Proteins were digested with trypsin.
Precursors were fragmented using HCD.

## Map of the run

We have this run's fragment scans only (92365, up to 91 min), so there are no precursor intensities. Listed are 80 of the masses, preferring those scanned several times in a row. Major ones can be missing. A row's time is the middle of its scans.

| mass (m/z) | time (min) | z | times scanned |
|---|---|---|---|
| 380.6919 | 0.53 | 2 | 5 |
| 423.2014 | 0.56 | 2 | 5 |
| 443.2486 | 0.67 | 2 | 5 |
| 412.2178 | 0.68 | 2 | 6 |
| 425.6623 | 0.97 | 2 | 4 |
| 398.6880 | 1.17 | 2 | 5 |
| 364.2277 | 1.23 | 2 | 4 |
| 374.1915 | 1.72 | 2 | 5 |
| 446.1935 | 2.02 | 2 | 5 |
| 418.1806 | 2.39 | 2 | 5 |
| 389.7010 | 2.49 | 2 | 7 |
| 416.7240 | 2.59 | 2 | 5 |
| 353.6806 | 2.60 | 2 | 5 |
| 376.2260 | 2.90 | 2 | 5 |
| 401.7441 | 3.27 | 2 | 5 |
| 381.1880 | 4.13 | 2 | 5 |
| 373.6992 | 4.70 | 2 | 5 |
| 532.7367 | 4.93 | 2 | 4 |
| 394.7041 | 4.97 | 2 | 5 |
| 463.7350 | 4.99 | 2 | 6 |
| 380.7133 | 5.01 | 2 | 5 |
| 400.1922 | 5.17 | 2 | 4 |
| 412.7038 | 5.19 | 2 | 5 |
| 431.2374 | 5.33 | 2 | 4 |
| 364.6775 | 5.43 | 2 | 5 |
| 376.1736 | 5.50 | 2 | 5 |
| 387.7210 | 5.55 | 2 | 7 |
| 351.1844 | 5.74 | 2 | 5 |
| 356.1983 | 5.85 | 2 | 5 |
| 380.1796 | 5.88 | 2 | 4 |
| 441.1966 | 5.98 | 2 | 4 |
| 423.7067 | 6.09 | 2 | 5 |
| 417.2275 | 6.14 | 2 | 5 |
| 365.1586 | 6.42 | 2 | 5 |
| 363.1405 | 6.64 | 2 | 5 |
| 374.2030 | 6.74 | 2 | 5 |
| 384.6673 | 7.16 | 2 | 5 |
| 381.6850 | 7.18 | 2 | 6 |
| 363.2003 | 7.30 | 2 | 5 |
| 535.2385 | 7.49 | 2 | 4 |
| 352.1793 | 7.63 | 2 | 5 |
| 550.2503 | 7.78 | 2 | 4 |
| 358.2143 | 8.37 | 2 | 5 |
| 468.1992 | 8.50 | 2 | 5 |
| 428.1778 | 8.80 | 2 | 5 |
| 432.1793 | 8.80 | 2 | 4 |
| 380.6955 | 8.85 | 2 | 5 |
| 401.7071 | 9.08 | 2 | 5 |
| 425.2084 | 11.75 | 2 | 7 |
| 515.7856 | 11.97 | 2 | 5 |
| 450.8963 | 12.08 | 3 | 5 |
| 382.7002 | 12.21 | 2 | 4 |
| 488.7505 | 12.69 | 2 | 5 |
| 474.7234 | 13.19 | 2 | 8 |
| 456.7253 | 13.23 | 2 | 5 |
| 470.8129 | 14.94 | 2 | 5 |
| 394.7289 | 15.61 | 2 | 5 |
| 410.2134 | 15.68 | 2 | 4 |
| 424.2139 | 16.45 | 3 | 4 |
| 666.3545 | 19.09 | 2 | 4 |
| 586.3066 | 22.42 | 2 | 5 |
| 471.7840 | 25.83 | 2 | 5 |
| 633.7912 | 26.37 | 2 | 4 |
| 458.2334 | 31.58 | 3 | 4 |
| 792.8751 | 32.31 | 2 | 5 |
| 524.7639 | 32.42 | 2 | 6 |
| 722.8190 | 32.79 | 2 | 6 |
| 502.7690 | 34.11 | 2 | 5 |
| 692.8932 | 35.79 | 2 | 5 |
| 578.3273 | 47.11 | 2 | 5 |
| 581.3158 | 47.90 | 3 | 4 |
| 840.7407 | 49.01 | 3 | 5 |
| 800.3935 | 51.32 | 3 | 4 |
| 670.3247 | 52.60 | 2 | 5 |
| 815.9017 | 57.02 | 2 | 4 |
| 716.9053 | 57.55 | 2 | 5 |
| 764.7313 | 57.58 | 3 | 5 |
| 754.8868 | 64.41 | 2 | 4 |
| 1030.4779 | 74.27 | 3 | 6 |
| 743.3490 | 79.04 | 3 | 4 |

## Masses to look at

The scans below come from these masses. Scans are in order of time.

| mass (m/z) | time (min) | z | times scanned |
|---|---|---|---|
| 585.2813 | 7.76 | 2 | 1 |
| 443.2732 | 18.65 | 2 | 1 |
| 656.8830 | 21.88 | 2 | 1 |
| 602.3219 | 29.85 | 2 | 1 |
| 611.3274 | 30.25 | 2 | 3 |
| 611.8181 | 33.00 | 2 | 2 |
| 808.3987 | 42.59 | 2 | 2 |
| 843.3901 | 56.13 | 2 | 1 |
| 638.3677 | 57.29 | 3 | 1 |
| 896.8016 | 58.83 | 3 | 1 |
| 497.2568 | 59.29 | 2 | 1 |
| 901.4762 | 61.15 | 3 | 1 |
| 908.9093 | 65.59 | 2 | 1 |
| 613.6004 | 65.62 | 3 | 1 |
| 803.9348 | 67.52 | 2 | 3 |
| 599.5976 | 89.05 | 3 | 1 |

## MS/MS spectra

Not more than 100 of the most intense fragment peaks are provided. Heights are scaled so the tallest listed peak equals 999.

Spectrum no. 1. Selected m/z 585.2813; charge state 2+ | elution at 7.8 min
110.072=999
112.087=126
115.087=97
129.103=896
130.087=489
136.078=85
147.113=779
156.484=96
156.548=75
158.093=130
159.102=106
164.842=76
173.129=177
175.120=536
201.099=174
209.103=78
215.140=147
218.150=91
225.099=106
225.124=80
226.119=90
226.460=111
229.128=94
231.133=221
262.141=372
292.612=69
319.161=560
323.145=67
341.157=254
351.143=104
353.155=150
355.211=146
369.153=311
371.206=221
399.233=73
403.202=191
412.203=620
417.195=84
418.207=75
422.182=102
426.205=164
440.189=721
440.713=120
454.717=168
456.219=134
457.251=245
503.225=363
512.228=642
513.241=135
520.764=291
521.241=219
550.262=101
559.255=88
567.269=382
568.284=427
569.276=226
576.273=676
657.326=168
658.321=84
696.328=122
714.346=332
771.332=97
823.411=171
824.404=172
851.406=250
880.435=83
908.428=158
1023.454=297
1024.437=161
Peptide candidates:
1) ELREEGHGDK: 85%
2) EIREEGHGDK: 15%
Peak identities (first sequence): 147.113 is y1 | 262.141 is y2 | 319.161 is y3 | 456.219 is y4 | 513.241 is y5 | 771.332 is y7 | 520.764 is y9^2 | 399.233 is b3 | 657.326 is b5 | 714.346 is b6 | 851.406 is b7 | 426.205 is b7^2 | 908.428 is b8 | 454.717 is b8^2 | 1023.454 is b9 | 512.228 is b9^2 | 129.103 is y1-18 | 130.087 is y1-17 | 225.124 is b2-18 | 696.328 is b6-18 | 417.195 is b7-18^2 | 503.225 is b9-18^2 | 215.140 is a2 | 823.411 is a7 | 880.435 is a8 | 576.273 is parent-18^2 | 110.072 is immonium H | 112.087 is immonium R-17

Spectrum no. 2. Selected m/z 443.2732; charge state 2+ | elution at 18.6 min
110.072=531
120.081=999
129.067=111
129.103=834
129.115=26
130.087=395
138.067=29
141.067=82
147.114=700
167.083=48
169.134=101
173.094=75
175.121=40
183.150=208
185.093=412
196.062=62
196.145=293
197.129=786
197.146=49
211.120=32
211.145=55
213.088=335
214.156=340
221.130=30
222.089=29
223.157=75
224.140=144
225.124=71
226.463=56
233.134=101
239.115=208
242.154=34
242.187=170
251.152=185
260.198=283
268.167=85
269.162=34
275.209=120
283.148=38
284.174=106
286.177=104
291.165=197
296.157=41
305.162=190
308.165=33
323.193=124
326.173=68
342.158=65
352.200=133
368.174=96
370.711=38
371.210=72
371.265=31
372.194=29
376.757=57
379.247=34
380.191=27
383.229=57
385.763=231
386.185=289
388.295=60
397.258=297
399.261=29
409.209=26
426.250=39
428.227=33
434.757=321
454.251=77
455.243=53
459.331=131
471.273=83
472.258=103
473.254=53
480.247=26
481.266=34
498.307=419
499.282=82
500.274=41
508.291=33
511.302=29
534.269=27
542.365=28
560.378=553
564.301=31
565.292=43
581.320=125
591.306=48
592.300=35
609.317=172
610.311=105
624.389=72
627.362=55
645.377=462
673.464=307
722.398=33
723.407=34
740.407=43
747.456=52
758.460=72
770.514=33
Peptide candidates:
1) DPITALKK: 99%
Peak identities: 147.114 is y1 | 275.209 is y2 | 388.295 is y3 | 459.331 is y4 | 560.378 is y5 | 673.464 is y6 | 770.514 is y7 | 385.763 is y7^2 | 213.088 is b2 | 326.173 is b3 | 129.103 is y1-18 | 130.087 is y1-17 | 371.265 is y3-17 | 542.365 is y5-18 | 376.757 is y7-18^2 | 308.165 is b3-18 | 409.209 is b4-18 | 480.247 is b5-18 | 185.093 is a2 | 268.167 is internal ITA-18 | 286.177 is internal ITA | 383.229 is internal PITA | 399.261 is internal ITAL

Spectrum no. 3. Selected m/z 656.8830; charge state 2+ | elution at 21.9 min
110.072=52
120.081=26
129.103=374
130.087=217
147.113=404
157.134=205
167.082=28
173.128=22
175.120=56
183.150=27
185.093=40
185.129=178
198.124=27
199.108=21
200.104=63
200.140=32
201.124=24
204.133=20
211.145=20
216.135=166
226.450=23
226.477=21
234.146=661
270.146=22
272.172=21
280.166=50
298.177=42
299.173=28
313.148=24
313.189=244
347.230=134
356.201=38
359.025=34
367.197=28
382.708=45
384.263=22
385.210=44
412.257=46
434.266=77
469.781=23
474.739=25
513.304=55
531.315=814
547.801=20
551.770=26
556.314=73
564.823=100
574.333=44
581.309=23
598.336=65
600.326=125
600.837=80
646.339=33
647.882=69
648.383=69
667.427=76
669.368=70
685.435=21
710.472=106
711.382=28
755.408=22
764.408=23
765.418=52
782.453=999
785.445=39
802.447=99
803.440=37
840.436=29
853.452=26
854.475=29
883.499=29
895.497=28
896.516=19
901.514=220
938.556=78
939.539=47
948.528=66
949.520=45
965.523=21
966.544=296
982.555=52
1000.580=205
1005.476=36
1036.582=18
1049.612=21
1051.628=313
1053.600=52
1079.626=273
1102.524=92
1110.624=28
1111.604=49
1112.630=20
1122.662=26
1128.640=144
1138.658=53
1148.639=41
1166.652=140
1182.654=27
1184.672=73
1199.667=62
Peptide candidates:
1) LAQVVRDPSLSK: 99%
Peak identities: 147.113 is y1 | 234.146 is y2 | 347.230 is y3 | 434.266 is y4 | 531.315 is y5 | 646.339 is y6 | 802.447 is y7 | 901.514 is y8 | 1000.580 is y9 | 1128.640 is y10 | 564.823 is y10^2 | 1199.667 is y11 | 185.129 is b2 | 313.189 is b3 | 412.257 is b4 | 667.427 is b6 | 782.453 is b7 | 966.544 is b9 | 1079.626 is b10 | 1166.652 is b11 | 129.103 is y1-18 | 130.087 is y1-17 | 216.135 is y2-18 | 513.304 is y5-18 | 883.499 is y8-18 | 1110.624 is y10-18 | 1111.604 is y10-17 | 556.314 is y10-17^2 | 1182.654 is y11-17 | 948.528 is b9-18 | 949.520 is b9-17 | 1148.639 is b11-18 | 157.134 is a2 | 384.263 is a4 | 1051.628 is a10 | 1138.658 is a11 | 647.882 is parent-18^2 | 167.082 is internal PS-18 | 173.128 is internal SL-28 | 185.093 is internal PS | 200.104 is internal AQ | 201.124 is internal SL | 280.166 is internal PSL-18 | 298.177 is internal PSL | 299.173 is internal AQV | 385.210 is internal PSLS | 648.383 is parent-18^2 13C

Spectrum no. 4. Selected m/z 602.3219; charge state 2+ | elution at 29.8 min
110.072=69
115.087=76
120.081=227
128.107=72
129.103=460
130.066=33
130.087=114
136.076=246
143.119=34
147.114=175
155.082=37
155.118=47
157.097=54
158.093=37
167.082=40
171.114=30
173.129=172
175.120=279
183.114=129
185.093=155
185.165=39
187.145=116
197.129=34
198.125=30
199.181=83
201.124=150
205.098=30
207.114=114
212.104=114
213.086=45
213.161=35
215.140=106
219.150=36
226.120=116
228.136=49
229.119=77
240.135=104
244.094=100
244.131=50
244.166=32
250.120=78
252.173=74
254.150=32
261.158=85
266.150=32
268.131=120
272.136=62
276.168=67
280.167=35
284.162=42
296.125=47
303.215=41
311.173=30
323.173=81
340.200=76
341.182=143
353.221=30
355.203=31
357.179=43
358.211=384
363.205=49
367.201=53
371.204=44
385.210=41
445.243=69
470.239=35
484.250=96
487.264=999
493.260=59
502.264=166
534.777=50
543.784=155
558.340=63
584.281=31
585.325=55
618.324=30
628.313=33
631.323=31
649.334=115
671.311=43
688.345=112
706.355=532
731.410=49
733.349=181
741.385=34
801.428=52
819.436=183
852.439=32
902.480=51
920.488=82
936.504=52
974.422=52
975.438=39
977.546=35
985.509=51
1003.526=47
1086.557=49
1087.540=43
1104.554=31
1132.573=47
Peptide candidates:
1) VTT[Dehydrated]TIGFGSPNK: 85%
Peak identities: 147.114 is y1 | 261.158 is y2 | 358.211 is y3 | 445.243 is y4 | 502.264 is y5 | 649.334 is y6 | 706.355 is y7 | 819.436 is y8 | 920.488 is y9 | 1003.526 is y10 | 201.124 is b2 | 284.162 is b3 | 385.210 is b4 | 129.103 is y1-18 | 130.087 is y1-17 | 244.131 is y2-17 | 340.200 is y3-18 | 341.182 is y3-17 | 484.250 is y5-18 | 631.323 is y6-18 | 688.345 is y7-18 | 801.428 is y8-18 | 902.480 is y9-18 | 985.509 is y10-18 | 493.260 is y10-18^2 | 1086.557 is y11-18 | 1087.540 is y11-17 | 543.784 is y11-18^2 | 183.114 is b2-18 | 266.150 is b3-18 | 367.201 is b4-18 | 173.129 is a2 | 120.081 is immonium F

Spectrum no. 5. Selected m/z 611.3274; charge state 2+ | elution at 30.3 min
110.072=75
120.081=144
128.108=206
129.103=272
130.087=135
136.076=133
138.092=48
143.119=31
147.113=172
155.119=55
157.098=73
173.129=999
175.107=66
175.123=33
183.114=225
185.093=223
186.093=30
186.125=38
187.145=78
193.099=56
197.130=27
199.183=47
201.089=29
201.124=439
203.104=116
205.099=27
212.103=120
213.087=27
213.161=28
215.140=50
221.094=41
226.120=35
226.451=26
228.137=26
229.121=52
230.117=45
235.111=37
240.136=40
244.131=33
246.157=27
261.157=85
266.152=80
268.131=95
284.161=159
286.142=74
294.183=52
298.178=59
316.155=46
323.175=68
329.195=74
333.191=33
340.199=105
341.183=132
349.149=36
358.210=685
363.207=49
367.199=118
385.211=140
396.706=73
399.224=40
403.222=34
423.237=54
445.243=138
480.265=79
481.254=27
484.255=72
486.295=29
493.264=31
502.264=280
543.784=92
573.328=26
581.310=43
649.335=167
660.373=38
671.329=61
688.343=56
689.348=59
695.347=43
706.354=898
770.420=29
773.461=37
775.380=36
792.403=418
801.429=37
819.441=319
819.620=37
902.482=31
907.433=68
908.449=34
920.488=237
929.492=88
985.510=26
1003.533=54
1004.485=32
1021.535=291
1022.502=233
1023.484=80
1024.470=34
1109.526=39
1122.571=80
Relative to scan 4, this peptide measures about 18.01 Da heavier. Shared peaks include scan 4's y2, y3, y4, y5, y6, y7, y8 and y9. Shifted by that mass: that scan's b4 to 403.222, y10 to 1021.535.
Peptide candidates:
1) VTTTIGFGSPNK: 99%
Peak identities: 147.113 is y1 | 261.157 is y2 | 358.210 is y3 | 445.243 is y4 | 502.264 is y5 | 649.335 is y6 | 706.354 is y7 | 819.441 is y8 | 920.488 is y9 | 1021.535 is y10 | 201.124 is b2 | 403.222 is b4 | 573.328 is b6 | 129.103 is y1-18 | 130.087 is y1-17 | 244.131 is y2-17 | 340.199 is y3-18 | 341.183 is y3-17 | 484.255 is y5-18 | 688.343 is y7-18 | 801.429 is y8-18 | 902.482 is y9-18 | 1003.533 is y10-18 | 183.114 is b2-18 | 284.161 is b3-18 | 385.211 is b4-18 | 173.129 is a2 | 157.098 is internal SP-28 | 175.107 is internal TT-28 | 185.093 is internal SP | 187.145 is internal TI-28 | 197.130 is internal TI-18 | 203.104 is internal TT | 205.099 is internal GF | 212.103 is internal PN | 215.140 is internal TI | 120.081 is immonium F

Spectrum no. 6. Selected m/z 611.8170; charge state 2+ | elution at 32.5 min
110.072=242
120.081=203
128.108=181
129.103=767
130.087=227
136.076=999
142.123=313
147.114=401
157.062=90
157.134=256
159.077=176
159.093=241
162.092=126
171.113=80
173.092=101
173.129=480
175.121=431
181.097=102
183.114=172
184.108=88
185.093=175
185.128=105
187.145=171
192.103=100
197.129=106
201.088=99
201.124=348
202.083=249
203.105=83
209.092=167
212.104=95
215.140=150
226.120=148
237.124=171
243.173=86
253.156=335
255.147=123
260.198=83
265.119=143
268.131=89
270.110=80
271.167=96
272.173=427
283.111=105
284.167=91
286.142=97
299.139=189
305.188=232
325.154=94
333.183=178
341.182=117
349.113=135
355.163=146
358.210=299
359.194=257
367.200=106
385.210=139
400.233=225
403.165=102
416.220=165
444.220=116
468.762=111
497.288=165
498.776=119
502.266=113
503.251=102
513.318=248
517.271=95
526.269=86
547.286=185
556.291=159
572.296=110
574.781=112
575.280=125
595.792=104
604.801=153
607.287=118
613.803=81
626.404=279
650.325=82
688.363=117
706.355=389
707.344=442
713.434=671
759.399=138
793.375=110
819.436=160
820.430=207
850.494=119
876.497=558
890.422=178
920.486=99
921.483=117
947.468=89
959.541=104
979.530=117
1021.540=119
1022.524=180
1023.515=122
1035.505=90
Compared with scan 5, the neutral mass is about 0.98 Da heavier. Recurring here: that scan's b2 and y1. Shifted by that mass: scan 5's y3 to 359.194, y5 to 503.251, y6 to 650.325, y7 to 707.344, y8 to 820.430.
Peptide candidates:
1) VTTTIGFGSPN[Deamidated]K: 95%
Peak identities: 147.114 is y1 | 359.194 is y3 | 503.251 is y5 | 650.325 is y6 | 707.344 is y7 | 820.430 is y8 | 921.483 is y9 | 1022.524 is y10 | 201.124 is b2 | 129.103 is y1-18 | 130.087 is y1-17 | 183.114 is b2-18 | 284.167 is b3-18 | 385.210 is b4-18 | 759.399 is b8-18 | 173.129 is a2 | 120.081 is immonium F

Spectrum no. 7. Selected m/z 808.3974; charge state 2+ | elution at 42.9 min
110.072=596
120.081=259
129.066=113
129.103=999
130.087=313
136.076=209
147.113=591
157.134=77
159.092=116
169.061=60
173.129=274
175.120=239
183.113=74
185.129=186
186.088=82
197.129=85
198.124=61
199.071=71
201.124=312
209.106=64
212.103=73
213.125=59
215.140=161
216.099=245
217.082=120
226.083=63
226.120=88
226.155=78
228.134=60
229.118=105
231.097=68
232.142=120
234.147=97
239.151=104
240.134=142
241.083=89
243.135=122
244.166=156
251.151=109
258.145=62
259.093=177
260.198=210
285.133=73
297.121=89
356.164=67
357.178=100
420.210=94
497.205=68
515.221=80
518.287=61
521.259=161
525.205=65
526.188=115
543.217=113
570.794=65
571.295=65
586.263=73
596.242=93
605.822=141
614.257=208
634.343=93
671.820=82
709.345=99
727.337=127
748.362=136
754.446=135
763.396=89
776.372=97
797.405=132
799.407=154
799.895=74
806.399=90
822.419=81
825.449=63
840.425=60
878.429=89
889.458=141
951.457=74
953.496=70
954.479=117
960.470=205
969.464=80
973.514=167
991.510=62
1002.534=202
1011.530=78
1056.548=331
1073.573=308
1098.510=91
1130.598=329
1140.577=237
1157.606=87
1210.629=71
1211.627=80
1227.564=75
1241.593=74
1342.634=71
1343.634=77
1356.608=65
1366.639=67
Peptide candidates:
1) EEFHAILEEEELK: 99%
Peak identities: 147.113 is y1 | 260.198 is y2 | 518.287 is y4 | 776.372 is y6 | 889.458 is y7 | 1002.534 is y8 | 1073.573 is y9 | 1210.629 is y10 | 605.822 is y10^2 | 259.093 is b2 | 543.217 is b4 | 614.257 is b5 | 727.337 is b6 | 840.425 is b7 | 969.464 is b8 | 1098.510 is b9 | 1227.564 is b10 | 1356.608 is b11 | 129.103 is y1-18 | 130.087 is y1-17 | 1056.548 is y9-17 | 241.083 is b2-18 | 525.205 is b4-18 | 596.242 is b5-18 | 822.419 is b7-18 | 951.457 is b8-18 | 231.097 is a2 | 586.263 is a5 | 799.407 is parent-18^2 | 799.895 is parent-17^2 | 110.072 is immonium H | 120.081 is immonium F | 1211.627 is y10 13C

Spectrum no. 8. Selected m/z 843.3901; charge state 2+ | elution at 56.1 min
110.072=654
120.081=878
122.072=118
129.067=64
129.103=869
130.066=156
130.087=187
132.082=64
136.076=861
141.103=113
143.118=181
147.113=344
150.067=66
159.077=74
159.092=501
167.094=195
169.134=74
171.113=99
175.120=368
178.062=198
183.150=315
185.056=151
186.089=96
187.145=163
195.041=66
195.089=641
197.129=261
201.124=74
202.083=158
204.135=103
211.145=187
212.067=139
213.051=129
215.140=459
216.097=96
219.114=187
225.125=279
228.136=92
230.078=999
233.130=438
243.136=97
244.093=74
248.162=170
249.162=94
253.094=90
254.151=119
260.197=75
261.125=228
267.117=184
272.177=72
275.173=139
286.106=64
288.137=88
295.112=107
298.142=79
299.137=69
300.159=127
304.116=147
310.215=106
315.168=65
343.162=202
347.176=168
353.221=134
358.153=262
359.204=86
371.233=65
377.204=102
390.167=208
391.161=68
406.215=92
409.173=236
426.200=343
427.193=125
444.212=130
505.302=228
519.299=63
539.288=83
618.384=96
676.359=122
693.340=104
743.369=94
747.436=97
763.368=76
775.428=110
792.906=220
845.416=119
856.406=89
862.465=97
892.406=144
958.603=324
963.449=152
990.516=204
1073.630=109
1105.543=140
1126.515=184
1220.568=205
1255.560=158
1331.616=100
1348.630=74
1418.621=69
Peptide candidates:
1) GLPYEYAEEDLMAGK: 99%
Peak identities: 147.113 is y1 | 204.135 is y2 | 275.173 is y3 | 406.215 is y4 | 519.299 is y5 | 763.368 is y7 | 892.406 is y8 | 963.449 is y9 | 1126.515 is y10 | 1255.560 is y11 | 1418.621 is y12 | 171.113 is b2 | 129.103 is y1-18 | 130.087 is y1-17 | 143.118 is a2 | 136.076 is immonium Y
Another precursor seems to contribute: DNLTLWTSDMQDDGADEIKETK/3 at m/z 842.38, with 230.078 is b2 | 248.162 is y2 | 343.162 is b3 | 377.204 is y3 | 444.212 is b4 | 505.302 is y4 | 618.384 is y5 | 990.516 is y9 | 1105.543 is y10 | 1220.568 is y11 | 1348.630 is y12

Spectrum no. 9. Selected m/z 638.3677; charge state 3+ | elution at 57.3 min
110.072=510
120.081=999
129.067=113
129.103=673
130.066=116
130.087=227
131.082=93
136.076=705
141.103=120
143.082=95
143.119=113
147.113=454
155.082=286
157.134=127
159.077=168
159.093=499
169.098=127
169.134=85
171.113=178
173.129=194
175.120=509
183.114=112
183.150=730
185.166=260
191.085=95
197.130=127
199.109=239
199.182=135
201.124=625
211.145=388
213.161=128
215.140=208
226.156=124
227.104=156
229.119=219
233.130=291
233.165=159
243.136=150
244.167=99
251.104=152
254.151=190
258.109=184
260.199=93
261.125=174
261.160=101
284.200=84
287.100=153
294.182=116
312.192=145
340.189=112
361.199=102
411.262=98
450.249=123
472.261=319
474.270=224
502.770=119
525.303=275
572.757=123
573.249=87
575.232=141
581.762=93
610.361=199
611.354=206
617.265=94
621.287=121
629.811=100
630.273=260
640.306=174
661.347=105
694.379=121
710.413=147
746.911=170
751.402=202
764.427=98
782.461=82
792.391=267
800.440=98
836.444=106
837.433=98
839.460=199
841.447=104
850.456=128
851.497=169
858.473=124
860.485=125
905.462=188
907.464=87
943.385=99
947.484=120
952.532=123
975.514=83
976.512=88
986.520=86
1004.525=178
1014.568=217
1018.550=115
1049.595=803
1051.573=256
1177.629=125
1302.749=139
Peptide candidates:
1) TPIVAQPGVPLEVHIWR picked at isotope +1: 99%
Peak identities: 175.120 is y1 | 361.199 is y2 | 611.354 is y4 | 710.413 is y5 | 839.460 is y6 | 952.532 is y7 | 1049.595 is y8 | 525.303 is y8^2 | 1302.749 is y11 | 199.109 is b2 | 312.192 is b3 | 411.262 is b4 | 610.361 is b6 | 764.427 is b8 | 294.182 is b3-18 | 860.485 is b16-18^2 | 171.113 is a2 | 284.200 is a3 | 254.151 is internal PGV | 340.189 is internal PLE | 110.072 is immonium H | 159.093 is immonium W

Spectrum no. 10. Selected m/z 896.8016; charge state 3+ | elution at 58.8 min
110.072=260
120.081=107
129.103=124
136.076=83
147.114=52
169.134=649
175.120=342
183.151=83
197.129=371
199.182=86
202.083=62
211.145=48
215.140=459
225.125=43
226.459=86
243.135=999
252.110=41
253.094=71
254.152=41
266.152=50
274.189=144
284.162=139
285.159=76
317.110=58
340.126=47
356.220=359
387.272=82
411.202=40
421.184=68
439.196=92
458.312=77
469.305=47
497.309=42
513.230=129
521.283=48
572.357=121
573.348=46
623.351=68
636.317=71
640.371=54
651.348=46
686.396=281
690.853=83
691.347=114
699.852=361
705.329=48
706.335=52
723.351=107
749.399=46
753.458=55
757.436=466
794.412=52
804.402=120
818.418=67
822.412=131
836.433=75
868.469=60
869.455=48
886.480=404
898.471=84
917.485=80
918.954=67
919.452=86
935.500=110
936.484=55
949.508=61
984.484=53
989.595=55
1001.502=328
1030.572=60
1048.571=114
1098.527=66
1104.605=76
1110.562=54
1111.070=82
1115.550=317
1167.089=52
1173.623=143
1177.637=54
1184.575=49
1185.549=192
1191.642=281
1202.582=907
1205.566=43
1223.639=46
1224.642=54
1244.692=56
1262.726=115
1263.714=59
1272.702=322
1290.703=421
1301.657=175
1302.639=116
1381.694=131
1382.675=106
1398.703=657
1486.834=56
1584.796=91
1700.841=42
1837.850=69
Peptide candidates:
1) LEIIGNLVHDSVPVSNDEANNAIVR: 99%
Peak identities: 175.120 is y1 | 274.189 is y2 | 387.272 is y3 | 458.312 is y4 | 572.357 is y5 | 686.396 is y6 | 757.436 is y7 | 886.480 is y8 | 1001.502 is y9 | 1115.550 is y10 | 1202.582 is y11 | 1301.657 is y12 | 1398.703 is y13 | 699.852 is y13^2 | 749.399 is y14^2 | 1584.796 is y15 | 918.954 is y17^2 | 1110.562 is y21^2 | 1167.089 is y22^2 | 1223.639 is y23^2 | 243.135 is b2 | 356.220 is b3 | 469.305 is b4 | 640.371 is b6 | 753.458 is b7 | 989.595 is b9 | 1104.605 is b10 | 1191.642 is b11 | 1290.703 is b12 | 1486.834 is b14 | 868.469 is y8-18 | 869.455 is y8-17 | 984.484 is y9-17 | 1098.527 is y10-17 | 1184.575 is y11-18 | 1185.549 is y11-17 | 1381.694 is y13-17 | 690.853 is y13-18^2 | 691.347 is y13-17^2 | 225.125 is b2-18 | 623.351 is b6-17 | 1173.623 is b11-18 | 1272.702 is b12-18 | 215.140 is a2 | 169.134 is internal VP-28 | 197.129 is internal VP | 202.083 is internal SN | 253.094 is internal HD | 266.152 is internal SVP-18 | 284.162 is internal SVP | 285.159 is internal IGN | 317.110 is internal SND | 340.126 is internal HDS | 439.196 is internal VHDS | 513.230 is internal PVSND | 110.072 is immonium H | 919.452 is y17^2 13C | 1111.070 is y21^2 13C

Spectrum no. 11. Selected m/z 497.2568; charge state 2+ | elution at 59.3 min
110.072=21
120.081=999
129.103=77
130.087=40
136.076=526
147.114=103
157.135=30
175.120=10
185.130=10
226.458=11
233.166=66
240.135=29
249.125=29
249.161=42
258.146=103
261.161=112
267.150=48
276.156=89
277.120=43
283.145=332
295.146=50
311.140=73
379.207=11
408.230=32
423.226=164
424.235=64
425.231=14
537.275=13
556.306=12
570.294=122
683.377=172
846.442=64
Peptide candidates:
1) FYLFFEK: 99%
Peak identities: 147.114 is y1 | 276.156 is y2 | 423.226 is y3 | 570.294 is y4 | 683.377 is y5 | 846.442 is y6 | 311.140 is b2 | 129.103 is y1-18 | 130.087 is y1-17 | 258.146 is y2-18 | 283.145 is a2 | 233.166 is internal LF-28 | 249.125 is internal FE-28 | 261.161 is internal LF | 267.150 is internal FF-28 | 277.120 is internal FE | 295.146 is internal FF | 408.230 is internal LFF | 537.275 is internal LFFE | 120.081 is immonium F | 136.076 is immonium Y

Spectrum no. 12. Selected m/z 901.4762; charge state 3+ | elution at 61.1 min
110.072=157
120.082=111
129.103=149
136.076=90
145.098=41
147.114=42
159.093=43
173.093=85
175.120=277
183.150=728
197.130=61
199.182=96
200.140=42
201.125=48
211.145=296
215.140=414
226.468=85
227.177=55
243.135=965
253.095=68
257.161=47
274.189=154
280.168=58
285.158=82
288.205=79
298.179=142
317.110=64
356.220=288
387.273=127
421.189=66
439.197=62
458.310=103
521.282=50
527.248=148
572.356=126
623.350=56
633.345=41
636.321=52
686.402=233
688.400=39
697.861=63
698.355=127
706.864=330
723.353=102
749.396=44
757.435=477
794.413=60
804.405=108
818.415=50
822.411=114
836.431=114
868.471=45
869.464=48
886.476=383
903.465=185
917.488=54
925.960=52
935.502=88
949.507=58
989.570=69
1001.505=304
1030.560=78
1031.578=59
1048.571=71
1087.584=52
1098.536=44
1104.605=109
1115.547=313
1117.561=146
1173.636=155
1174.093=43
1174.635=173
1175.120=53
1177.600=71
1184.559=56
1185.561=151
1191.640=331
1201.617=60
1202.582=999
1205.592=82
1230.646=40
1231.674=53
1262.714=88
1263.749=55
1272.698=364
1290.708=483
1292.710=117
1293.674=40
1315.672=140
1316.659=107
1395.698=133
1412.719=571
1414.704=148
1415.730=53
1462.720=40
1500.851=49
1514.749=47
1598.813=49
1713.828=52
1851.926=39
Peptide candidates: no peptide assigned

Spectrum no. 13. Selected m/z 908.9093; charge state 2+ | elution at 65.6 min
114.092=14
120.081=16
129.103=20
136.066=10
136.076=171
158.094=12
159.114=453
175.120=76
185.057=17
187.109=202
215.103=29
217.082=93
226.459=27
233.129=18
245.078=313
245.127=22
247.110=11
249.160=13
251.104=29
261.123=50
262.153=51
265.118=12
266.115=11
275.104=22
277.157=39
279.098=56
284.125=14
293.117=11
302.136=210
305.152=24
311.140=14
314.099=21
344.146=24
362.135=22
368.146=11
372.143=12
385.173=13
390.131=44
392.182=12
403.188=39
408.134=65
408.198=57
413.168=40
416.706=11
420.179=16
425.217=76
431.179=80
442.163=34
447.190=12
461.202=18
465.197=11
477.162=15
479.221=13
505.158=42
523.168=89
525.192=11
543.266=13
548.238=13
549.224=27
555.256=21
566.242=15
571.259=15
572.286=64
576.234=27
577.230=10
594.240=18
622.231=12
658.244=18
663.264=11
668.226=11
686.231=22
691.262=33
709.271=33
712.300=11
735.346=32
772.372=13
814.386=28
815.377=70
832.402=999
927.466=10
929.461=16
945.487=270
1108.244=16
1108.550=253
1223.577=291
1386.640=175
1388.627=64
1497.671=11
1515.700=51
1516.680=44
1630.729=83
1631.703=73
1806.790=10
Peptide candidates:
1) SVDEYDYLPYFYSR: 99%
Peak identities: 175.120 is y1 | 262.153 is y2 | 425.217 is y3 | 572.286 is y4 | 735.346 is y5 | 832.402 is y6 | 945.487 is y7 | 1108.550 is y8 | 1223.577 is y9 | 1386.640 is y10 | 1515.700 is y11 | 1630.729 is y12 | 187.109 is b2 | 302.136 is b3 | 431.179 is b4 | 594.240 is b5 | 709.271 is b6 | 158.094 is y1-17 | 245.127 is y2-17 | 555.256 is y4-17 | 814.386 is y6-18 | 815.377 is y6-17 | 927.466 is y7-18 | 1497.671 is y11-18 | 284.125 is b3-18 | 413.168 is b4-18 | 576.234 is b5-18 | 691.262 is b6-18 | 159.114 is a2 | 215.103 is internal VD | 217.082 is internal DE-28 | 233.129 is internal PY-28 | 245.078 is internal DE | 249.160 is internal YL-28 | 251.104 is internal YS | 261.123 is internal PY | 265.118 is internal EY-28 | 275.104 is internal EY-18 | 277.157 is internal YL | 279.098 is internal YD | 293.117 is internal EY | 311.140 is internal YF | 344.146 is internal VDE | 392.182 is internal DYL | 442.163 is internal YDY | 523.168 is internal DEYD | 571.259 is internal PYFY | 120.081 is immonium F | 136.076 is immonium Y

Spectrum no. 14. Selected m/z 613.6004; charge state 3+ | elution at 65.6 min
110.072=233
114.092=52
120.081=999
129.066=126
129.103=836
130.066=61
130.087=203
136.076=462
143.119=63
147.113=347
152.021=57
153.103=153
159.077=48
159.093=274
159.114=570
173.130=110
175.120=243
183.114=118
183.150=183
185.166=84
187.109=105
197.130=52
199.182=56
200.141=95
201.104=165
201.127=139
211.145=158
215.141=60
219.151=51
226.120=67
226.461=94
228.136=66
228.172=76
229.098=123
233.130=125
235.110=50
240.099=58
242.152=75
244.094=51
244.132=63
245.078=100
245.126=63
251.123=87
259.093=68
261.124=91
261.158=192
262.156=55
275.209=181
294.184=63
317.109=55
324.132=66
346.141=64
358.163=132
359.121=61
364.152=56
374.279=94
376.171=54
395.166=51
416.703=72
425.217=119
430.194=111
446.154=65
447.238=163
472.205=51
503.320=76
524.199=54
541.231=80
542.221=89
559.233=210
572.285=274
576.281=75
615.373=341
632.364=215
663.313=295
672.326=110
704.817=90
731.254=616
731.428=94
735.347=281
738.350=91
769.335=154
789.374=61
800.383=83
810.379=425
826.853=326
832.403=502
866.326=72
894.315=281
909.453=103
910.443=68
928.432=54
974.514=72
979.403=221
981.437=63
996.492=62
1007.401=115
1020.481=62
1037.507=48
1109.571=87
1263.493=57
Against scan 13, the neutral mass is about 21.98 Da heavier. Recurring here: that scan's b2, y1, y2, y3, y4, y5 and y6. Shifted by that mass: scan 13's b6 to 731.254.
Peptide candidates:
1) SVDEYDYLPYFYSR + a sodium ion in place of a proton (+21.982 Da) (site open): 90%
Peak identities: 175.120 is y1 | 262.156 is y2 | 425.217 is y3 | 572.285 is y4 | 735.347 is y5 | 832.403 is y6 | 416.703 is y6^2 | 704.817 is y10^2 | 769.335 is y11^2 | 826.853 is y12^2 | 187.109 is b2 | 731.254 is b6 | 894.315 is b7 | 1007.401 is b8 | 245.126 is y2-17 | 159.114 is a2 | 866.326 is a7 | 979.403 is a8 | 120.081 is immonium F | 136.076 is immonium Y

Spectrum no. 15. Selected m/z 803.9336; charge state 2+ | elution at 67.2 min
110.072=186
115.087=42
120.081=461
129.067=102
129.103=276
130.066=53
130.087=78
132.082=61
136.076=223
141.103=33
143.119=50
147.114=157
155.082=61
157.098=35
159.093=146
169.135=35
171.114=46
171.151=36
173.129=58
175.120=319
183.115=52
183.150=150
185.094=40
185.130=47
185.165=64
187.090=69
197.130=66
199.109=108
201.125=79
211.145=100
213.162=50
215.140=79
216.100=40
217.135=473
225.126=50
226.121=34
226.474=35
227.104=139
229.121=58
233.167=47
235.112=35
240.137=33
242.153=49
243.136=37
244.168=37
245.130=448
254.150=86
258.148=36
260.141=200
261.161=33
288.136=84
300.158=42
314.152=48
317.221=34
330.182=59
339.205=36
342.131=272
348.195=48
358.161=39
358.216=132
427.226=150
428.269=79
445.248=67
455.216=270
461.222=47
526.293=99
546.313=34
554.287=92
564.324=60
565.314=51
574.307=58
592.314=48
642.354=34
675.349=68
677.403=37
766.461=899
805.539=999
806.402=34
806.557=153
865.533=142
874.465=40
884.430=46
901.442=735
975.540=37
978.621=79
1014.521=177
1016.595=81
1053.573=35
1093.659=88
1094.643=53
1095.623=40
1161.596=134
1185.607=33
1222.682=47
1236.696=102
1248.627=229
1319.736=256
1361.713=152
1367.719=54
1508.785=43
Peptide candidates:
1) TWPEDLVPLQPVGR: 98%
Peak identities: 175.120 is y1 | 428.269 is y4 | 766.461 is y7 | 865.533 is y8 | 978.621 is y9 | 1093.659 is y10 | 1222.682 is y11 | 1319.736 is y12 | 288.136 is b2 | 1161.596 is b10-18 | 260.141 is a2 | 254.150 is internal PVG | 339.205 is internal PLQ | 342.131 is internal PED | 358.161 is internal EDL | 455.216 is internal PEDL | 554.287 is internal PEDLV | 159.093 is immonium W

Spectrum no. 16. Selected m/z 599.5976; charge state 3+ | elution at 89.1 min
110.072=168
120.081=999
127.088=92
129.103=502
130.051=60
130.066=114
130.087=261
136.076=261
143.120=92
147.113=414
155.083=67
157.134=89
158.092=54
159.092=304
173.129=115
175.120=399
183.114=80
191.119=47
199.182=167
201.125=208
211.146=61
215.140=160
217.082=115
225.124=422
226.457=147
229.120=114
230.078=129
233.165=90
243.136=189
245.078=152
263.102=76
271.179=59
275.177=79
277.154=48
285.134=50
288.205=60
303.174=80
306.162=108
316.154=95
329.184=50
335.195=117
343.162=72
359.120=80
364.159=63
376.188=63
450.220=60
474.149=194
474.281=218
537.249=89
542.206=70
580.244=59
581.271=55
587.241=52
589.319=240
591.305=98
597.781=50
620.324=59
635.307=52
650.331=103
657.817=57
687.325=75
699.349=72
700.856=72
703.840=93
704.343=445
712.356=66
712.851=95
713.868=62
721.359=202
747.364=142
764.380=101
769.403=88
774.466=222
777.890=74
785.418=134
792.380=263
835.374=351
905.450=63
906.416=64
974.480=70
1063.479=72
Peptide candidates:
1) DENDLFDIMDDWLR: 99%
Peak identities: 175.120 is y1 | 288.205 is y2 | 474.281 is y3 | 589.319 is y4 | 704.343 is y5 | 835.374 is y6 | 1063.479 is y8 | 245.078 is b2 | 359.120 is b3 | 474.149 is b4 | 587.241 is b5 | 158.092 is y1-17 | 271.179 is y2-17 | 687.325 is y5-17 | 217.082 is a2 | 343.162 is internal NDL | 376.188 is internal DLF | 120.081 is immonium F | 159.092 is immonium W

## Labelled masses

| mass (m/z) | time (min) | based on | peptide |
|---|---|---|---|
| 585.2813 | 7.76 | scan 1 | ELREEGHGDK |
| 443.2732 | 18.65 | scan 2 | DPITALKK |
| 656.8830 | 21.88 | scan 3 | LAQVVRDPSLSK |
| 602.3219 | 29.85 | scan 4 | VTT[Dehydrated]TIGFGSPNK |
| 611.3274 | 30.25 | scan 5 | VTTTIGFGSPNK |
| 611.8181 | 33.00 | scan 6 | VTTTIGFGSPN[Deamidated]K |
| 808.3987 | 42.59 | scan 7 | EEFHAILEEEELK |
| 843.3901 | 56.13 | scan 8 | GLPYEYAEEDLMAGK |
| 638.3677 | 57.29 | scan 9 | TPIVAQPGVPLEVHIWR picked at isotope +1 |
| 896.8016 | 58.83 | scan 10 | LEIIGNLVHDSVPVSNDEANNAIVR |
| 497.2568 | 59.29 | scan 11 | FYLFFEK |
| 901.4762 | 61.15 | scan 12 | unknown |
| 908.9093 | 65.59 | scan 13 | SVDEYDYLPYFYSR |
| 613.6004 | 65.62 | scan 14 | SVDEYDYLPYFYSR plus a sodium ion in place of a proton (+21.982 Da), site not determined |
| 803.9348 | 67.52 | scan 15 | TWPEDLVPLQPVGR |
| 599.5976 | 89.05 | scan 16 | DENDLFDIMDDWLR |